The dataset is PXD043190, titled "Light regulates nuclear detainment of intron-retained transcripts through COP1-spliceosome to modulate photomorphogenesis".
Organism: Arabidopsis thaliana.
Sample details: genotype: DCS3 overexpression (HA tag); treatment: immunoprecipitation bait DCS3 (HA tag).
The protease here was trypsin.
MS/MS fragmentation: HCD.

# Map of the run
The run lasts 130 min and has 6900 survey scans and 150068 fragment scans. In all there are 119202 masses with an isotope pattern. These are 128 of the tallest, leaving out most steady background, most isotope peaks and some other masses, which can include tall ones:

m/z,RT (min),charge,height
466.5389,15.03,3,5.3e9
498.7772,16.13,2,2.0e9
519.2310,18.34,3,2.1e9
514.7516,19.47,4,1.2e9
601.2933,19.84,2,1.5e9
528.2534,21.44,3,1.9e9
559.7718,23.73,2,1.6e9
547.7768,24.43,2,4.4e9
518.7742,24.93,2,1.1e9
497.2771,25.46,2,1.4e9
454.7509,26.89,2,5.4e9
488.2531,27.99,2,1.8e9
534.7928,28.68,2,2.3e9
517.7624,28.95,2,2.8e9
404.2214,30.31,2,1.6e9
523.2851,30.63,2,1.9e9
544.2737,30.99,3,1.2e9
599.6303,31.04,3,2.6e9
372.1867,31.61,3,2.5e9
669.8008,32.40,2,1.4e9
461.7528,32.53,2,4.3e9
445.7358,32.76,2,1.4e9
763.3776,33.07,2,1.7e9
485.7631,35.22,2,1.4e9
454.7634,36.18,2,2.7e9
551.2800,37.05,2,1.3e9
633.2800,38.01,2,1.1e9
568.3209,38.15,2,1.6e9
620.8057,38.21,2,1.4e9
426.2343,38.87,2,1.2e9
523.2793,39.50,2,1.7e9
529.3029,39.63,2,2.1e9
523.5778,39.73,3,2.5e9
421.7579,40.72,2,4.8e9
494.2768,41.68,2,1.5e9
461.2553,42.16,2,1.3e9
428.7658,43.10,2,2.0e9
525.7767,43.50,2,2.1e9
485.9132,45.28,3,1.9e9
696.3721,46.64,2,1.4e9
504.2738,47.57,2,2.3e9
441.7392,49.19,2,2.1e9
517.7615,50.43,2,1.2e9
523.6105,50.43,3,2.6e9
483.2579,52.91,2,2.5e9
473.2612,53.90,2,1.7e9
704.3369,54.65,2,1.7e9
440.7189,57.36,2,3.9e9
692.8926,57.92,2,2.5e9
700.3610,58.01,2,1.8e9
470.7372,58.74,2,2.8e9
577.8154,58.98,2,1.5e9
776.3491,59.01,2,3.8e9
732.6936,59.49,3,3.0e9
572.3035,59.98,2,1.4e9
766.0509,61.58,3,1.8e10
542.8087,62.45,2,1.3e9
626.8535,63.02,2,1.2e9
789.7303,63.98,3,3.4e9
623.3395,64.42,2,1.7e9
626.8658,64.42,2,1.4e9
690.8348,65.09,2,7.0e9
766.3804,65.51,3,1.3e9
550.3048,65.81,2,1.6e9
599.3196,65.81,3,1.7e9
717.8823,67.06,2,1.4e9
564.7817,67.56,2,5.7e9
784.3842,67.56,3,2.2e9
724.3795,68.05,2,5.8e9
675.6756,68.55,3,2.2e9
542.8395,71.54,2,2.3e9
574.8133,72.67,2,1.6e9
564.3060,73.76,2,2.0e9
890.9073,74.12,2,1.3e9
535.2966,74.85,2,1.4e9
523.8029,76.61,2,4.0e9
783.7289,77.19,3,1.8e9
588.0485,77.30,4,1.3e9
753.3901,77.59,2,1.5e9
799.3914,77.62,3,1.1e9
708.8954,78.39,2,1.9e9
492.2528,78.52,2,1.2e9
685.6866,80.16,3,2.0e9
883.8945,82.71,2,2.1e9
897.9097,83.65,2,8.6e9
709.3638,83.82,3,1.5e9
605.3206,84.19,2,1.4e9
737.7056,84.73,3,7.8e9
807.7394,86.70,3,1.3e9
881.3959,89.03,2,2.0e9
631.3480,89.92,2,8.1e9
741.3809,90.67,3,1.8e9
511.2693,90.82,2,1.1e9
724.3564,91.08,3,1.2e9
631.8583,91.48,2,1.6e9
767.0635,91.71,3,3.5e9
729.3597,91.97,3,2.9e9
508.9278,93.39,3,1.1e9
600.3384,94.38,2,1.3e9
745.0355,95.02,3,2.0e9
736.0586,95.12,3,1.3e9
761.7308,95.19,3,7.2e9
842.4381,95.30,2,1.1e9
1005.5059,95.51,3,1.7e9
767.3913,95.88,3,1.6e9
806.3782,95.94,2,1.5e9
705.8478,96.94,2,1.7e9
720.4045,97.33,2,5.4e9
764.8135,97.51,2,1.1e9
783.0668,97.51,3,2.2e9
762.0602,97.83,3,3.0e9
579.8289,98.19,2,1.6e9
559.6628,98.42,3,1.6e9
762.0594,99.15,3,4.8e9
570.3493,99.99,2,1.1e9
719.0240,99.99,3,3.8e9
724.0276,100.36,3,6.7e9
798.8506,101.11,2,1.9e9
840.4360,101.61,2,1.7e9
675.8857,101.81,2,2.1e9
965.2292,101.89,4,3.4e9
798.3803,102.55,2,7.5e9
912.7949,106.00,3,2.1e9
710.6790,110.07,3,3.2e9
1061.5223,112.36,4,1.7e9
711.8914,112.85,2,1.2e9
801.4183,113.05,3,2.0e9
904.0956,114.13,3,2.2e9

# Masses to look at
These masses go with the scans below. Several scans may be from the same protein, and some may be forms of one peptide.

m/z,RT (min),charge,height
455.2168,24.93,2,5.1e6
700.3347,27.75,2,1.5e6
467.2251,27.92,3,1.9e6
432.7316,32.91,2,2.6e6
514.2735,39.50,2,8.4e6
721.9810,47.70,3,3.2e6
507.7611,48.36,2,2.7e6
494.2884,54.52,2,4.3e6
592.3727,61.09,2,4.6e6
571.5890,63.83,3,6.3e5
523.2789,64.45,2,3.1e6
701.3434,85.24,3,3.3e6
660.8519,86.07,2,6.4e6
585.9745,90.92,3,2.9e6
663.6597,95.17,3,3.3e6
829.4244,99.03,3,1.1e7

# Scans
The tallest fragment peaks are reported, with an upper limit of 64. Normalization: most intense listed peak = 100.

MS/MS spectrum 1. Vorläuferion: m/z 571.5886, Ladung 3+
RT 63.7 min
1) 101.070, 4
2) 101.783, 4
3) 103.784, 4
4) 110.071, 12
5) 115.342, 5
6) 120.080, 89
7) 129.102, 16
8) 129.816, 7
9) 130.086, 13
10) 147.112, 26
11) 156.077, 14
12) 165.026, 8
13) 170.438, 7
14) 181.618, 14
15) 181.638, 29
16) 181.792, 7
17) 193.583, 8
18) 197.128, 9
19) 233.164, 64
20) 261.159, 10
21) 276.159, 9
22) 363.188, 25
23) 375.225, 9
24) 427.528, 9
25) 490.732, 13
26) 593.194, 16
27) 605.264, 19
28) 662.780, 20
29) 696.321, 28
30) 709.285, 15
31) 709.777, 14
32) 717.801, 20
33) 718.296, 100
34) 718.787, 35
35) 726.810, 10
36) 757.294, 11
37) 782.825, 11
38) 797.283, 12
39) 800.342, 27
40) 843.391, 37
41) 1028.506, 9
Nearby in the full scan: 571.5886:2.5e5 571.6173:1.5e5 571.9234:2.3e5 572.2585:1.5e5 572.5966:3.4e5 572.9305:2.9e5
Best match: LFQDNDHFGFESEK (prob. 99%)
Fragment ions:
101.070  imm(Q)
110.071  imm(H)
120.080  imm(F)
129.102  y1-H2O
130.086  y1-NH3
147.112  y1
233.164  a2
261.159  b2
276.159  y2
363.188  y3
490.732  y8²⁺
605.264  y10²⁺
662.780  y11²⁺
696.321  y6
717.801  y12-H2O²⁺
718.296  y12-NH3²⁺
726.810  y12²⁺
800.342  y13²⁺
843.391  y7

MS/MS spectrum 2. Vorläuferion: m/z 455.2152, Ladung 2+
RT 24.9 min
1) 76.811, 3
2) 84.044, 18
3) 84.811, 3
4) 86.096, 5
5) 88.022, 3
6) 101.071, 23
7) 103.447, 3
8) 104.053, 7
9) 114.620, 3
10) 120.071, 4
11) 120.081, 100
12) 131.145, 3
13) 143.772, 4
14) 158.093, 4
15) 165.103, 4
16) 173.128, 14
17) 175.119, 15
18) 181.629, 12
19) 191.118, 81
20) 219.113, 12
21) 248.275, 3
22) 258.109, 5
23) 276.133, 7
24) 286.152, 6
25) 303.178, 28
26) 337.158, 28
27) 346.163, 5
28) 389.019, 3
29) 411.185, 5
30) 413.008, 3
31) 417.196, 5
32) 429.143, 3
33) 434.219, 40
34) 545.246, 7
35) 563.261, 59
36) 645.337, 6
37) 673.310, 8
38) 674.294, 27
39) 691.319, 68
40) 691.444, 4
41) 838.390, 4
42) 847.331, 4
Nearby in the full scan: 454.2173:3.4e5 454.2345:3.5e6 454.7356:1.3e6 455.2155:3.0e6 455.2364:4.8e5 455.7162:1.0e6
Best match: AFQEMGAR (prob. 99%)
Fragment ions:
84.044  imm(E-H2O)
101.071  imm(Q)
104.053  imm(M)
120.081  imm(F)
158.093  y1-NH3
175.119  y1
191.118  a2
219.113  b2
258.109  int(QE)
276.133  int(FQ)
286.152  y3-NH3
303.178  y3
337.158  y6-H2O²⁺
346.163  y6²⁺
411.185  y7-NH3²⁺
417.196  y4-NH3
434.219  y4
545.246  y5-H2O
563.261  y5
673.310  y6-H2O
674.294  y6-NH3
691.319  y6
838.390  y7

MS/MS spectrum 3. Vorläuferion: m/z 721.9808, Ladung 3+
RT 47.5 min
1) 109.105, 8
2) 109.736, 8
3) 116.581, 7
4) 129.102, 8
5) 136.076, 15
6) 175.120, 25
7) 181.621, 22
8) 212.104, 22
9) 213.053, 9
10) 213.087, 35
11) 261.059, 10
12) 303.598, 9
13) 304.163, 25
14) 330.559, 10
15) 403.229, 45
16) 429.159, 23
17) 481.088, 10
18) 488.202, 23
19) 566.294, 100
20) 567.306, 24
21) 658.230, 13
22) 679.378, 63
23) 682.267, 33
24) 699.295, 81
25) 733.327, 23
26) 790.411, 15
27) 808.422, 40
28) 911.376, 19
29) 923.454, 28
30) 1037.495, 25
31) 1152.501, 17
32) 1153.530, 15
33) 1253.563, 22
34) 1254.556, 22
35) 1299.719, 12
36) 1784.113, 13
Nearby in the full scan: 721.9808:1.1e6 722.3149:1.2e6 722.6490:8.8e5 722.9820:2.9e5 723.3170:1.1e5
Best match: KDDEPNPDTDNDELYVER (prob. 99%)
Fragment ions:
136.076  imm(Y)
175.120  y1
212.104  int(PN)
213.087  int(PD)
304.163  y2
403.229  y3
429.159  int(PDTD)
488.202  b4
566.294  y4
658.230  int(PDTDND)
679.378  y5
682.267  b6-NH3
699.295  b6
733.327  y12²⁺
790.411  y6-H2O
808.422  y6
911.376  b8
923.454  y7
1037.495  y8
1253.563  y10
1254.556  y10 isotope

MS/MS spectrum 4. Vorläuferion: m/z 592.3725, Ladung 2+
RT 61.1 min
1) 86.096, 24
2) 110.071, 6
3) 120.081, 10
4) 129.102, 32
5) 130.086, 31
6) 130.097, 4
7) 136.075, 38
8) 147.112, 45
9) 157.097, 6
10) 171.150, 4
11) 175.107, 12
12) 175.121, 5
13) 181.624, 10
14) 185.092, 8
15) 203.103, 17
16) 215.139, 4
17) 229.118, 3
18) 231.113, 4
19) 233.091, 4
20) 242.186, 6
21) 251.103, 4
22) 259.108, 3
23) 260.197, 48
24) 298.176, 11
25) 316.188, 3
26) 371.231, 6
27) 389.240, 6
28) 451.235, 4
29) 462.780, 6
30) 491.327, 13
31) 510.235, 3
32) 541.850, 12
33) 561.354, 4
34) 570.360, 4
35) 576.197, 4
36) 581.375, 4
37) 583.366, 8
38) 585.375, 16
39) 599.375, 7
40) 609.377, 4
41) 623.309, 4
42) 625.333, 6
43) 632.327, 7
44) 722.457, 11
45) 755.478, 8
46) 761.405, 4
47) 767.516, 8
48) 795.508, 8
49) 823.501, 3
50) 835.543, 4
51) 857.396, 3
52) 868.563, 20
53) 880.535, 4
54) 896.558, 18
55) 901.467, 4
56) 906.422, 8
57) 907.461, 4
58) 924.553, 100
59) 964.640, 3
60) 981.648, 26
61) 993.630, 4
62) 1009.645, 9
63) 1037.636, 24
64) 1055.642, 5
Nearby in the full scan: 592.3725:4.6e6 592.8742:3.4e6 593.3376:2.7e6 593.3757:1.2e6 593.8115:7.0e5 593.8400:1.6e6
Best match: TTLLRPIELK (prob. 99%)
Fragment ions:
86.096  imm(L/I)
129.102  y1-H2O
130.086  y1-NH3
147.112  y1
175.107  a2
185.092  b2-H2O
203.103  b2
215.139  int(TL)
242.186  y2-H2O
260.197  y2
298.176  b3-H2O
316.188  b3
371.231  y3-H2O
389.240  y3
462.780  b8²⁺
491.327  y8²⁺
541.850  y9²⁺
583.366  p-H2O²⁺
585.375  b5
599.375  y5
755.478  y6
767.516  a7
795.508  b7
868.563  y7
896.558  a8
924.553  b8
981.648  y8
1009.645  a9
1037.636  b9

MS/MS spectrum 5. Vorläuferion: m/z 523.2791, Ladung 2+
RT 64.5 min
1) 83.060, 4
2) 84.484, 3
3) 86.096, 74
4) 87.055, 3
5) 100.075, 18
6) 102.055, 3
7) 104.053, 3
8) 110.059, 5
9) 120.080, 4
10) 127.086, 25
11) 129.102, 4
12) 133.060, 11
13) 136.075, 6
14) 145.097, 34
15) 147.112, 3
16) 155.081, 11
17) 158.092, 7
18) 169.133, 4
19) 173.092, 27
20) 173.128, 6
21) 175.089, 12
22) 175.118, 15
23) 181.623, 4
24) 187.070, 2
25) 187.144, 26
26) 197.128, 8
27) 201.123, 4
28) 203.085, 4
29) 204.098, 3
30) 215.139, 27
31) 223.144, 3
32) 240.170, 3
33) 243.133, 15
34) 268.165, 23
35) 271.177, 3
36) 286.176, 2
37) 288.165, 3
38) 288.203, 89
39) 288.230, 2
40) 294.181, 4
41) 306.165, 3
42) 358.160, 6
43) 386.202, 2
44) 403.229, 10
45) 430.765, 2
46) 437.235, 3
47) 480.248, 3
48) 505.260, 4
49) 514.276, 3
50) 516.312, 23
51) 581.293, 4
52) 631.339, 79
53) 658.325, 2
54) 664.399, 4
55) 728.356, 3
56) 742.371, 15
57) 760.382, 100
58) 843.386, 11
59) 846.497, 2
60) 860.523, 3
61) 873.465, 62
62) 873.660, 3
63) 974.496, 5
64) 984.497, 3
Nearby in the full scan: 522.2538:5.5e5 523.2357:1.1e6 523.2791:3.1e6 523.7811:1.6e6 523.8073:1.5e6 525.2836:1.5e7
Best match: ATLEDLDLR (prob. 99%)
Fragment ions:
86.096  imm(L/I)
102.055  imm(E)
145.097  a2
155.081  b2-H2O
158.092  y1-NH3
173.092  b2
175.118  y1
187.144  int(TL-CO)
197.128  int(TL-H2O)
215.139  int(TL)
243.133  int(LE)
268.165  b3-H2O
271.177  y2-NH3
286.176  b3
288.203  y2
358.160  int(LED)
386.202  y3-NH3
403.229  y3
437.235  y7²⁺
514.276  p-H2O²⁺
516.312  y4
631.339  y5
742.371  y6-H2O
760.382  y6
873.465  y7
Probably mixed in: AMDFTGEFK, 2+, precursor 523.24. Ions: y1 147.112, b2 203.085, y2 294.181, y4 480.248, y5 581.293, y6 728.356, y7 843.386

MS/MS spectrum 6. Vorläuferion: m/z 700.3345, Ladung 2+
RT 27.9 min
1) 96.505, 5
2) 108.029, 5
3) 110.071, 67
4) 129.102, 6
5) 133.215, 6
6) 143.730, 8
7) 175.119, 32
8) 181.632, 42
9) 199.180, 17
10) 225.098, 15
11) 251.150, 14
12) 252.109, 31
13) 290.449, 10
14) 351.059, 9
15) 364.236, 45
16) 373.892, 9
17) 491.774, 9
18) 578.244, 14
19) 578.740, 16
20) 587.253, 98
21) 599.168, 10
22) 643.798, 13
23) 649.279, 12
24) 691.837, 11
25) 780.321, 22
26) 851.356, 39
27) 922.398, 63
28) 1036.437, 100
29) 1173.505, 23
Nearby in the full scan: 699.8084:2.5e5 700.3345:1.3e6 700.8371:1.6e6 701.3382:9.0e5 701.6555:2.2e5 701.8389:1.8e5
Best match: ILHNAAEETMDR (prob. 99%)
Fragment ions:
110.071  imm(H)
175.119  y1
199.180  a2
251.150  int(LH)
252.109  int(HN)
364.236  b3
578.244  y10-H2O²⁺
578.740  y10-NH3²⁺
587.253  y10²⁺
643.798  y11²⁺
780.321  y6
851.356  y7
922.398  y8
1036.437  y9
1173.505  y10

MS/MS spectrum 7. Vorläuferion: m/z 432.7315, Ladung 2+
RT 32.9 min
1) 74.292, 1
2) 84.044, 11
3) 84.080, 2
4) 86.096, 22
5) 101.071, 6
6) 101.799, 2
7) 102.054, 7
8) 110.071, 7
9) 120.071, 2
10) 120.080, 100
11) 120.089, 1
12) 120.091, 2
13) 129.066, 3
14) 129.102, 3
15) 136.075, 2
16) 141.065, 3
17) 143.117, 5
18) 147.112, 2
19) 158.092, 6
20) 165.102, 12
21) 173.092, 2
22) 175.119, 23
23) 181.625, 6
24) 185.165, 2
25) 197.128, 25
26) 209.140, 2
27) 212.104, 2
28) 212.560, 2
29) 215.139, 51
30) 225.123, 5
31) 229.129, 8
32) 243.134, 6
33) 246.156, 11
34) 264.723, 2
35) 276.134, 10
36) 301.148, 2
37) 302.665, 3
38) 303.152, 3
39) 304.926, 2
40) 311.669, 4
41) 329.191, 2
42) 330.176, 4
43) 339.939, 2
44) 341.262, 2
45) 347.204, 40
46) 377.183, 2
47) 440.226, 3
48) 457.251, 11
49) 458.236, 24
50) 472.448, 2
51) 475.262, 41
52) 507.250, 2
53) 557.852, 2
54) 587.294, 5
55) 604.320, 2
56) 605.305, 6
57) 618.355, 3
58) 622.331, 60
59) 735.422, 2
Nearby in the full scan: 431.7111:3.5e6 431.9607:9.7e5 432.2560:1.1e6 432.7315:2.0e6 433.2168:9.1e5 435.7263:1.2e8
Best match: ELFQTAR (prob. 99%)
Fragment ions:
84.044  imm(E-H2O)
86.096  imm(L/I)
101.071  imm(Q)
102.054  a1
120.080  imm(F)
158.092  y1-NH3
173.092  int(TA)
175.119  y1
215.139  a2
225.123  b2-H2O
229.129  y2-NH3
243.134  b2
246.156  y2
276.134  int(FQ)
302.665  y5-H2O²⁺
303.152  y5-NH3²⁺
311.669  y5²⁺
329.191  y3-H2O
330.176  y3-NH3
347.204  y3
377.183  int(FQT)
457.251  y4-H2O
458.236  y4-NH3
475.262  y4
604.320  y5-H2O
605.305  y5-NH3
622.331  y5

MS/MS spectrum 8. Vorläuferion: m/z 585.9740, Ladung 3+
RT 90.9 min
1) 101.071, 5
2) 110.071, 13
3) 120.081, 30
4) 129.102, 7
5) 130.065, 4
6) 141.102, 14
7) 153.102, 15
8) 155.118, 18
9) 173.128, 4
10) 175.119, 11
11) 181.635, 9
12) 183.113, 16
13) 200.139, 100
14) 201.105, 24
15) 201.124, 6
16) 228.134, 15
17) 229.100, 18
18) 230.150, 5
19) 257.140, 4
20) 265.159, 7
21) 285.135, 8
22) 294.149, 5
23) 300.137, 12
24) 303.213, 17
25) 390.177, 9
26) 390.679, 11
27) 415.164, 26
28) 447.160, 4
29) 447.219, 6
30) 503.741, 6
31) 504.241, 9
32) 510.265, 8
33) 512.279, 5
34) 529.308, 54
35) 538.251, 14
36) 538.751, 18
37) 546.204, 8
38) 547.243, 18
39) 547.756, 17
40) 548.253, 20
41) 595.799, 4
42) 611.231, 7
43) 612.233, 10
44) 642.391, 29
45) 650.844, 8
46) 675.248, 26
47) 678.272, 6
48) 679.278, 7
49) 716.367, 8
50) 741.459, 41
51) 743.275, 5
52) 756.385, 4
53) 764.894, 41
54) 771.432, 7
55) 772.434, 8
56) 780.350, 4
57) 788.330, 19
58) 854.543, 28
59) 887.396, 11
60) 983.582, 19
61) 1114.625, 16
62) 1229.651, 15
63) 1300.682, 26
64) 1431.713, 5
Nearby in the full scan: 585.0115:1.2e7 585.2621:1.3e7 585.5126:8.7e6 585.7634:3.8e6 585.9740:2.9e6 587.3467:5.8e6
Best match: NIPMADMEIVLPEKR (prob. 99%)
Fragment ions:
175.119  y1
200.139  a2
201.105  int(PM-CO)
228.134  b2
229.100  int(PM)
265.159  y4²⁺
300.137  int(PMA)
303.213  y2
415.164  int(PMAD)
510.265  y13³⁺
512.279  y4-NH3
529.308  y4
546.204  int(PMADM)
642.391  y5
650.844  y11²⁺
675.248  int(PMADME)
716.367  y12²⁺
741.459  y6
756.385  y13-NH3²⁺
764.894  y13²⁺
854.543  y7
983.582  y8
1114.625  y9
1229.651  y10
1300.682  y11
1431.713  y12

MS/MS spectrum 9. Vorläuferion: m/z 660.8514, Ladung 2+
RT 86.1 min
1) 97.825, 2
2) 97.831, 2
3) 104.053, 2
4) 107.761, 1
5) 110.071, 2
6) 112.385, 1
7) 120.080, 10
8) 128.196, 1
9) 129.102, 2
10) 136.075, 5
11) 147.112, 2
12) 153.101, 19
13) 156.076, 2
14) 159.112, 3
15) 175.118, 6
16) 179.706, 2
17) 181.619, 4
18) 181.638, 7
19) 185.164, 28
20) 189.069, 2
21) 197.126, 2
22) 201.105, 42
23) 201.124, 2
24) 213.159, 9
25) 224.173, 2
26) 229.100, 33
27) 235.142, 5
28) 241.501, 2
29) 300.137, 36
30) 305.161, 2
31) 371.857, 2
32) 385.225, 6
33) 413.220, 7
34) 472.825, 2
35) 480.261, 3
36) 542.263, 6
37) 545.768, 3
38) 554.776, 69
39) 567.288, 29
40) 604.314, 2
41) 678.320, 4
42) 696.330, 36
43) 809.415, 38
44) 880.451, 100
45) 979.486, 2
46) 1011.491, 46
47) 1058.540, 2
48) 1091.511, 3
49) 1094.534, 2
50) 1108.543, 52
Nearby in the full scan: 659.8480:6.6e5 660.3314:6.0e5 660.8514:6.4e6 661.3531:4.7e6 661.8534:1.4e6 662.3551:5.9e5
Best match: LVPMALESSAFR (prob. 99%)
Fragment ions:
104.053  imm(M)
120.080  imm(F)
175.118  y1
185.164  a2
201.105  int(PM-CO)
213.159  b2
229.100  int(PM)
300.137  int(PMA)
305.161  y2-NH3
413.220  int(PMAL)
480.261  y4
542.263  int(PMALE)
545.768  y10-H2O²⁺
554.776  y10²⁺
567.288  y5
604.314  y11²⁺
678.320  y6-H2O
696.330  y6
809.415  y7
880.451  y8
1011.491  y9
1091.511  y10-NH3
1108.543  y10

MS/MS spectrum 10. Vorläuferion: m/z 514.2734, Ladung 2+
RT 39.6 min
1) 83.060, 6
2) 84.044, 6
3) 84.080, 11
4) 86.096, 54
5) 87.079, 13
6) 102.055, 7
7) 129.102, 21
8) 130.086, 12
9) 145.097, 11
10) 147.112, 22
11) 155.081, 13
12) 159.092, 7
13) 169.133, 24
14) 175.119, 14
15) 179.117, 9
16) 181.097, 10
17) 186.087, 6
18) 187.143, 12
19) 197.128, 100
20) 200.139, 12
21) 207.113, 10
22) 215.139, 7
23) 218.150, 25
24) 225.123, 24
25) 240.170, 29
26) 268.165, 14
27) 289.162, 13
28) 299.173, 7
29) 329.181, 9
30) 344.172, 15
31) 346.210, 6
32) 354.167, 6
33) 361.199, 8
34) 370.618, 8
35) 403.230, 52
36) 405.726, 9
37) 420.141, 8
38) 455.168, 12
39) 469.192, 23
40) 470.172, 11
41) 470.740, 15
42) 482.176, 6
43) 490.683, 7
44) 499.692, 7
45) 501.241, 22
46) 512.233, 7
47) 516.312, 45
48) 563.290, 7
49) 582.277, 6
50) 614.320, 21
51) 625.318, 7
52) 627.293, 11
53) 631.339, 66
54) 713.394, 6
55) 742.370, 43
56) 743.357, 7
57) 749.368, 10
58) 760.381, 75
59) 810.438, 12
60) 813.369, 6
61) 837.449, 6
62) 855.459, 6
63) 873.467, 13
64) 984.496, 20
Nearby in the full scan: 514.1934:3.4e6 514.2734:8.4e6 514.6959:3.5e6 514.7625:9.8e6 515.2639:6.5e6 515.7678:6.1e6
Against scan 5, the neutral mass is about 18.01 Da lighter. Recurring here: scan 5's y1, y3, y4, y5, y6 and y7. Moved by the same mass: scan 5's b2 to 155.081, b3 to 268.165.
Best match: AT[Dehydrated]LEDLDLR (prob. 85%); or other (prob. 15%)
Fragment ions:
84.044  imm(E-H2O)
86.096  imm(L/I)
102.055  imm(E)
155.081  b2
169.133  int(T[Dehydrated]L-CO)
175.119  y1
179.117  int(T[Dehydrated]L-H2O)
197.128  int(T[Dehydrated]L)
240.170  a3
268.165  b3
403.230  y3
512.233  b5
516.312  y4
625.318  b6
631.339  y5
742.370  y6-H2O
743.357  y6-NH3
760.381  y6
855.459  y7-H2O
873.467  y7

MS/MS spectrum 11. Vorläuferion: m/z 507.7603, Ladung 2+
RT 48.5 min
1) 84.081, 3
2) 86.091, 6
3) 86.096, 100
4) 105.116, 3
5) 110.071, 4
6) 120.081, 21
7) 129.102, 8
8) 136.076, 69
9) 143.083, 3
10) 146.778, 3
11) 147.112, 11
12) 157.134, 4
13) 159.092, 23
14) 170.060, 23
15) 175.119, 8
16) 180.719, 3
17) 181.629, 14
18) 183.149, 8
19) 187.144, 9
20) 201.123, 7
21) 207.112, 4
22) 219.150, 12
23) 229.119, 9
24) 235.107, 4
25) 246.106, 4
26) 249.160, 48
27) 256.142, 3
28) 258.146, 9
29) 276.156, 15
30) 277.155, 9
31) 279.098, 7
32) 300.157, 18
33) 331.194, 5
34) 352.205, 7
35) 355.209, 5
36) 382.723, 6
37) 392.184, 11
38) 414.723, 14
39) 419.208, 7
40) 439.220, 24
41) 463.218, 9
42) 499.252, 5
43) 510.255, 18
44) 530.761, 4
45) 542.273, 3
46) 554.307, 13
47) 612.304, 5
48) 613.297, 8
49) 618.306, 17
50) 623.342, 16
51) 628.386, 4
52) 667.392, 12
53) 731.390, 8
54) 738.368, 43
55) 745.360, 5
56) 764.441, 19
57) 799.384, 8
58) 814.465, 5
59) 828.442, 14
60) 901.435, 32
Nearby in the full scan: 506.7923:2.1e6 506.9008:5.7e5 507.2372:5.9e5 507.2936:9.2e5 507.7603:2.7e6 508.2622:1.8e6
Best match: IYDLAYEK (prob. 99%)
Fragment ions:
84.081  imm(K-NH3)
86.096  imm(L/I)
129.102  y1-H2O
136.076  imm(Y)
147.112  y1
201.123  int(DL-CO)
207.112  int(AY-CO)
229.119  int(DL)
235.107  int(AY)
249.160  a2
258.146  y2-H2O
276.156  y2
277.155  b2
279.098  int(YD)
300.157  int(DLA)
392.184  b3
439.220  y3
463.218  int(YDLA)
499.252  p-NH3²⁺
510.255  y4
623.342  y5
738.368  y6
901.435  y7

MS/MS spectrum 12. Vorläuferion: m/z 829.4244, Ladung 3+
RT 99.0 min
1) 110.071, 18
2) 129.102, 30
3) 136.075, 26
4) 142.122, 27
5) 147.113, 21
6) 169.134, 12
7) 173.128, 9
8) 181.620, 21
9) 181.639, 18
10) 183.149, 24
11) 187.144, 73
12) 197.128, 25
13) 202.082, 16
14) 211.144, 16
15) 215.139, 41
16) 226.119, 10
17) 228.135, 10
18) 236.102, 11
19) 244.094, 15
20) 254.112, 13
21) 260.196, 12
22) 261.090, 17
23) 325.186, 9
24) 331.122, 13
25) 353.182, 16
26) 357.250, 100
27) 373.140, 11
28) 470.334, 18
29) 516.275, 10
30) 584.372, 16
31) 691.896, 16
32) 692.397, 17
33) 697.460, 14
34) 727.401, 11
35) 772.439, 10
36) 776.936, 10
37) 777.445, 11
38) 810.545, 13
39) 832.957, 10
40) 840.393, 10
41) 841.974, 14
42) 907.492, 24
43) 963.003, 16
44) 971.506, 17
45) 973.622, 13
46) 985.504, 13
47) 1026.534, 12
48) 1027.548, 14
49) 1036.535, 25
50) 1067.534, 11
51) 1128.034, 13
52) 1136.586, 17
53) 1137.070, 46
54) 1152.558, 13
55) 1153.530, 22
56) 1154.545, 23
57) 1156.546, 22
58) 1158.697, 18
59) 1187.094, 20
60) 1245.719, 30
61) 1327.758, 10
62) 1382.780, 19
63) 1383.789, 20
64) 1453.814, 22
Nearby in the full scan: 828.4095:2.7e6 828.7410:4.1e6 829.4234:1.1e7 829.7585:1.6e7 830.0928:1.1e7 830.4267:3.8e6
Best match: ITSNEEMEVAHSGQYLLNLPIK (prob. 99%)
Fragment ions:
110.071  imm(H)
129.102  y1-H2O
136.075  imm(Y)
147.113  y1
183.149  int(LP-CO)
187.144  a2
197.128  b2-H2O
202.082  int(SN)
211.144  int(LP)
215.139  b2
228.135  int(LN)
244.094  int(NE)
260.196  y2
261.090  int(EM)
325.186  int(NLP)
331.122  int(SNE)
357.250  y3
470.334  y4
584.372  y5
691.896  y12²⁺
692.397  y12²⁺ isotope
697.460  y6
727.401  y13²⁺
776.936  y14²⁺
810.545  y7
832.957  y15-NH3²⁺
963.003  y17-NH3²⁺
971.506  y17²⁺
973.622  y8
1158.697  y10
1187.094  y21²⁺
1245.719  y11
1382.780  y12
1383.789  y12 isotope
1453.814  y13

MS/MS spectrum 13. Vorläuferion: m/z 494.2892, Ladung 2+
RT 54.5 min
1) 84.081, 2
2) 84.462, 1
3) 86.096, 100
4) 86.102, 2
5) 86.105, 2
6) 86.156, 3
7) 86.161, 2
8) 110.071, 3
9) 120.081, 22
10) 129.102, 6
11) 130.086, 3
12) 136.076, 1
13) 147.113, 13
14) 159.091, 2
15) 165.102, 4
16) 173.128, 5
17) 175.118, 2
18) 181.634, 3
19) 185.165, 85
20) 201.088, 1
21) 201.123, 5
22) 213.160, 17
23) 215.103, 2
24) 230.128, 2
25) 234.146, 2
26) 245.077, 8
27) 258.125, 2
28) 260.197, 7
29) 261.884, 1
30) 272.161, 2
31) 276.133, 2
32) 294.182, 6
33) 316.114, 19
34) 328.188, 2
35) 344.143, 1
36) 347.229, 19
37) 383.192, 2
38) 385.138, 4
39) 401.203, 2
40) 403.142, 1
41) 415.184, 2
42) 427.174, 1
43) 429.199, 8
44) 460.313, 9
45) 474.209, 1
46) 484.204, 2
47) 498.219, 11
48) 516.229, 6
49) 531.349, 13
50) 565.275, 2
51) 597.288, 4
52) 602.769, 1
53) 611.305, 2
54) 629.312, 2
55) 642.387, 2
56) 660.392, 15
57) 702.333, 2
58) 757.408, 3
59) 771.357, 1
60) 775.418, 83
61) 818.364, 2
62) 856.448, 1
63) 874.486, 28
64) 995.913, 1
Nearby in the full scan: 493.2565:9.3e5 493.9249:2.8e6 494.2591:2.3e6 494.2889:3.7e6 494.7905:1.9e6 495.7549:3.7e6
Best match: IVDEALSLK (prob. 99%)
Fragment ions:
84.081  imm(K-NH3)
86.096  imm(L/I)
129.102  y1-H2O
130.086  y1-NH3
147.113  y1
173.128  int(LS-CO)
185.165  a2
201.088  int(EA)
201.123  int(LS)
213.160  b2
215.103  int(VD)
245.077  int(DE)
260.197  y2
272.161  int(ALS)
316.114  int(DEA)
328.188  b3
344.143  int(VDE)
347.229  y3
401.203  int(EALS)
415.184  int(VDEA)
429.199  int(DEAL)
460.313  y4
531.349  y5
642.387  y6-H2O
660.392  y6
757.408  y7-H2O
775.418  y7
874.486  y8

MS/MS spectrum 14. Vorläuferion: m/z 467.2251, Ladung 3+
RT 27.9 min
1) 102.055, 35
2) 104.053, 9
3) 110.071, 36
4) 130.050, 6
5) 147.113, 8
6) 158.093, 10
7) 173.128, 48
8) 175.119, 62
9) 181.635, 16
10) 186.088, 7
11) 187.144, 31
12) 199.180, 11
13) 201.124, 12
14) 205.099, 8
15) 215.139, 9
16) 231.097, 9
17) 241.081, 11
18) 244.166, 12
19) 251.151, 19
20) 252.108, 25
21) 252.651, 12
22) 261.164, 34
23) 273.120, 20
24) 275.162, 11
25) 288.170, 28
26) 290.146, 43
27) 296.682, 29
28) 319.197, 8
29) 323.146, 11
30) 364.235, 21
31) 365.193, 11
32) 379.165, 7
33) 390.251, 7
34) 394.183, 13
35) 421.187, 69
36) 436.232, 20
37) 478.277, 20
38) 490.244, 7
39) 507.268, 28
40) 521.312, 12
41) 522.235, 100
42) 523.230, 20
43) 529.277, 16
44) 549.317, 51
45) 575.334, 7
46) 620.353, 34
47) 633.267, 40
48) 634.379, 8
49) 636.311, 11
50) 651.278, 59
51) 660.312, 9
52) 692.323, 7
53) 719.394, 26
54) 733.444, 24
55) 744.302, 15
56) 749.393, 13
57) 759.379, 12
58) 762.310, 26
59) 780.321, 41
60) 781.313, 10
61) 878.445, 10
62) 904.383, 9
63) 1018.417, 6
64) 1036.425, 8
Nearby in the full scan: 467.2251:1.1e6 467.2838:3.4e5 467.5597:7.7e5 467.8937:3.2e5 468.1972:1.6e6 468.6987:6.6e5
The same neutral mass as scan 6, at another charge and at about the same time. Recurring here: that scan's b3, y1 and y6.
Best match: ILHNAAEETMDR (prob. 99%)
Fragment ions:
102.055  imm(E)
104.053  imm(M)
110.071  imm(H)
158.093  y1-NH3
175.119  y1
186.088  int(NA)
199.180  a2
231.097  int(ET)
251.151  int(LH)
252.108  int(HN)
273.120  y2-NH3
275.162  b5²⁺
290.146  y2
323.146  int(HNA)
364.235  b3
365.193  int(LHN)
394.183  int(HNAA)
421.187  y3
436.232  int(LHNA)
478.277  b4
490.244  b9²⁺
522.235  y4
549.317  b5
620.353  b6
633.267  y5-H2O
651.278  y5
749.393  b7
762.310  y6-H2O
780.321  y6
878.445  b8
904.383  y8-H2O
1018.417  y9-H2O

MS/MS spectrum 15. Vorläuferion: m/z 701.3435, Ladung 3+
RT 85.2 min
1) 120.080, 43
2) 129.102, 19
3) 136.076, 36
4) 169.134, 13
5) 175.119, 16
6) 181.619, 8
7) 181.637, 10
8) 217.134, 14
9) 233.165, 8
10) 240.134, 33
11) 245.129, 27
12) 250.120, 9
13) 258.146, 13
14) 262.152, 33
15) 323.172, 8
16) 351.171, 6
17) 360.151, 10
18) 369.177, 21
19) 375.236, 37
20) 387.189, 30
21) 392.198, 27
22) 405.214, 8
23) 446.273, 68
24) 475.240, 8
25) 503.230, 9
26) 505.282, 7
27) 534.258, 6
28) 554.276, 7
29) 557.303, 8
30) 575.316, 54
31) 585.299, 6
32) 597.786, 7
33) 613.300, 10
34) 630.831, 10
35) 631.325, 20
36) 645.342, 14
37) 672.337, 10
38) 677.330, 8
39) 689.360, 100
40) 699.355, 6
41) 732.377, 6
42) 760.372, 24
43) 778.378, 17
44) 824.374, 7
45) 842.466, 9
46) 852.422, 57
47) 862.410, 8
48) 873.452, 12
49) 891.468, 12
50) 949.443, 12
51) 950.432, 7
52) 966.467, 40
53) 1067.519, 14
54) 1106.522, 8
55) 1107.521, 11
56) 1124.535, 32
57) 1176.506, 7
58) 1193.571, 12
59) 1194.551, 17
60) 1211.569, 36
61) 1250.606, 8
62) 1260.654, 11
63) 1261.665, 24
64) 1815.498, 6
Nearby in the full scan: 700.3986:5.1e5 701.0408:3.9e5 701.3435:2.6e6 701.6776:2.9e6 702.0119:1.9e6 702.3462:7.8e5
Best match: EKEPFFLSGTNYNEALSR (prob. 99%)
Fragment ions:
120.080  imm(F)
136.076  imm(Y)
175.119  y1
240.134  b2-H2O
245.129  y2-NH3
258.146  b2
262.152  y2
360.151  int(SGTN)
369.177  b3-H2O
375.236  y3
387.189  b3
392.198  int(PFF)
405.214  int(FLSG)
446.273  y4
505.282  int(PFFL)
534.258  y9²⁺
557.303  y5-H2O
575.316  y5
613.300  b5-H2O
672.337  y6-NH3
689.360  y6
760.372  b6-H2O
778.378  b6
852.422  y7
873.452  b7-H2O
891.468  b7
949.443  y8-NH3
966.467  y8
1067.519  y9
1106.522  y10-H2O
1107.521  y10-H2O isotope
1124.535  y10
1194.551  y11-NH3
1211.569  y11
1250.606  b11

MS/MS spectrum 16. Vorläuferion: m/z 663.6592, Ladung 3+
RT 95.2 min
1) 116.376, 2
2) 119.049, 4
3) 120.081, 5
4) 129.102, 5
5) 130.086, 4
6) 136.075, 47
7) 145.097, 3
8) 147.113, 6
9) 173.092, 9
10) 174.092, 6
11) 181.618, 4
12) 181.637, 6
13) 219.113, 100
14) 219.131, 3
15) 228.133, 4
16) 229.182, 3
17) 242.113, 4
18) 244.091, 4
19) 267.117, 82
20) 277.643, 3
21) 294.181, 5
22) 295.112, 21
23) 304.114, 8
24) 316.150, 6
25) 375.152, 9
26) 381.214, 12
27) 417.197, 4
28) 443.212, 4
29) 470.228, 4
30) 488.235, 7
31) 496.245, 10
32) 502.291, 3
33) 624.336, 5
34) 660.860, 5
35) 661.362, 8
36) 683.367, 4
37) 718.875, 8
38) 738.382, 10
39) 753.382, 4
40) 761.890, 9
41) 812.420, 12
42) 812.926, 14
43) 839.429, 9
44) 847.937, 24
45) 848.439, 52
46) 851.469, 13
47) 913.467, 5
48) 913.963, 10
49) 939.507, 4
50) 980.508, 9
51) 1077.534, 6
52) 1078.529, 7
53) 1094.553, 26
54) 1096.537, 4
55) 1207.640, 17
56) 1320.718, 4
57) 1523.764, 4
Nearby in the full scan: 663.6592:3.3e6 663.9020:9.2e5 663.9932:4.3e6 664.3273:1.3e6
Best match: YMATSDLLNELNKDSFK (prob. 99%)
Fragment ions:
120.081  imm(F)
129.102  y1-H2O
130.086  y1-NH3
136.075  imm(Y)
145.097  int(AT-CO)
147.113  y1
173.092  int(AT)
228.133  int(LN)
267.117  a2
294.181  y2
295.112  b2
304.114  int(TSD)
316.150  int(SDL)
375.152  int(ATSD)
381.214  y3
417.197  int(TSDL)
496.245  y4
624.336  y5
660.860  y11²⁺
661.362  y11²⁺ isotope
738.382  y6
753.382  y13-NH3²⁺
761.890  y13²⁺
812.420  y14²⁺
812.926  y14²⁺ isotope
839.429  y15-NH3²⁺
847.937  y15²⁺
851.469  y7
913.467  y16²⁺
913.963  y16²⁺ isotope
980.508  y8
1077.534  y9-NH3
1078.529  y9-NH3 isotope
1094.553  y9
1207.640  y10
1320.718  y11

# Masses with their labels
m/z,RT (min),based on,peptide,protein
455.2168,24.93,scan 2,AFQEMGAR,FTSHI5
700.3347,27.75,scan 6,ILHNAAEETMDR,FTSHI5
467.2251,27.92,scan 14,ILHNAAEETMDR,FTSHI5
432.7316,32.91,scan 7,ELFQTAR,FTSHI5
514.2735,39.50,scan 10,AT[Dehydrated]LEDLDLR,Aminopeptidase (Q9LT83)
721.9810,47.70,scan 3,KDDEPNPDTDNDELYVER,Aminopeptidase (Q9LT83)
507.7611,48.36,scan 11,IYDLAYEK,FTSHI5
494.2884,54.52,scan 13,IVDEALSLK,FTSHI5
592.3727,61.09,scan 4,TTLLRPIELK,FTSHI5
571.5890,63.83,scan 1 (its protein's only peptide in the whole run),LFQDNDHFGFESEK,16S rRNA processing protein RimM family (A0A5S9YCN4) (rests on one peptide)
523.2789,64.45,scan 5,ATLEDLDLR,Aminopeptidase (Q9LT83)
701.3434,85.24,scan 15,EKEPFFLSGTNYNEALSR,FTSHI5
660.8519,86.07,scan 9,LVPMALESSAFR,FTSHI5
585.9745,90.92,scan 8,NIPMADMEIVLPEKR,Aminopeptidase (Q9LT83)
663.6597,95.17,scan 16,YMATSDLLNELNKDSFK,CAND1
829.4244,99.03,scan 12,ITSNEEMEVAHSGQYLLNLPIK,Aminopeptidase (Q9LT83)

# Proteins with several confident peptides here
- Scans 2, 4, 6, 7, 9, 11, 13, 14 and 15: 8 peptides of Probable inactive ATP-dependent zinc metalloprotease FTSHI 5, chloroplastic (FTSHI5, F4J3N2). These scans cover residues 241-249, 808-815, 868-874, 963-974, 989-1010, 1236-1243 and 1285-1302 of its 1320 residues.
- Scans 3, 5, 8, 10 and 12: 4 peptides of Aminopeptidase (Q9LT83). These scans cover residues 112-133, 219-236, 287-301 and 440-448 of its 516 residues.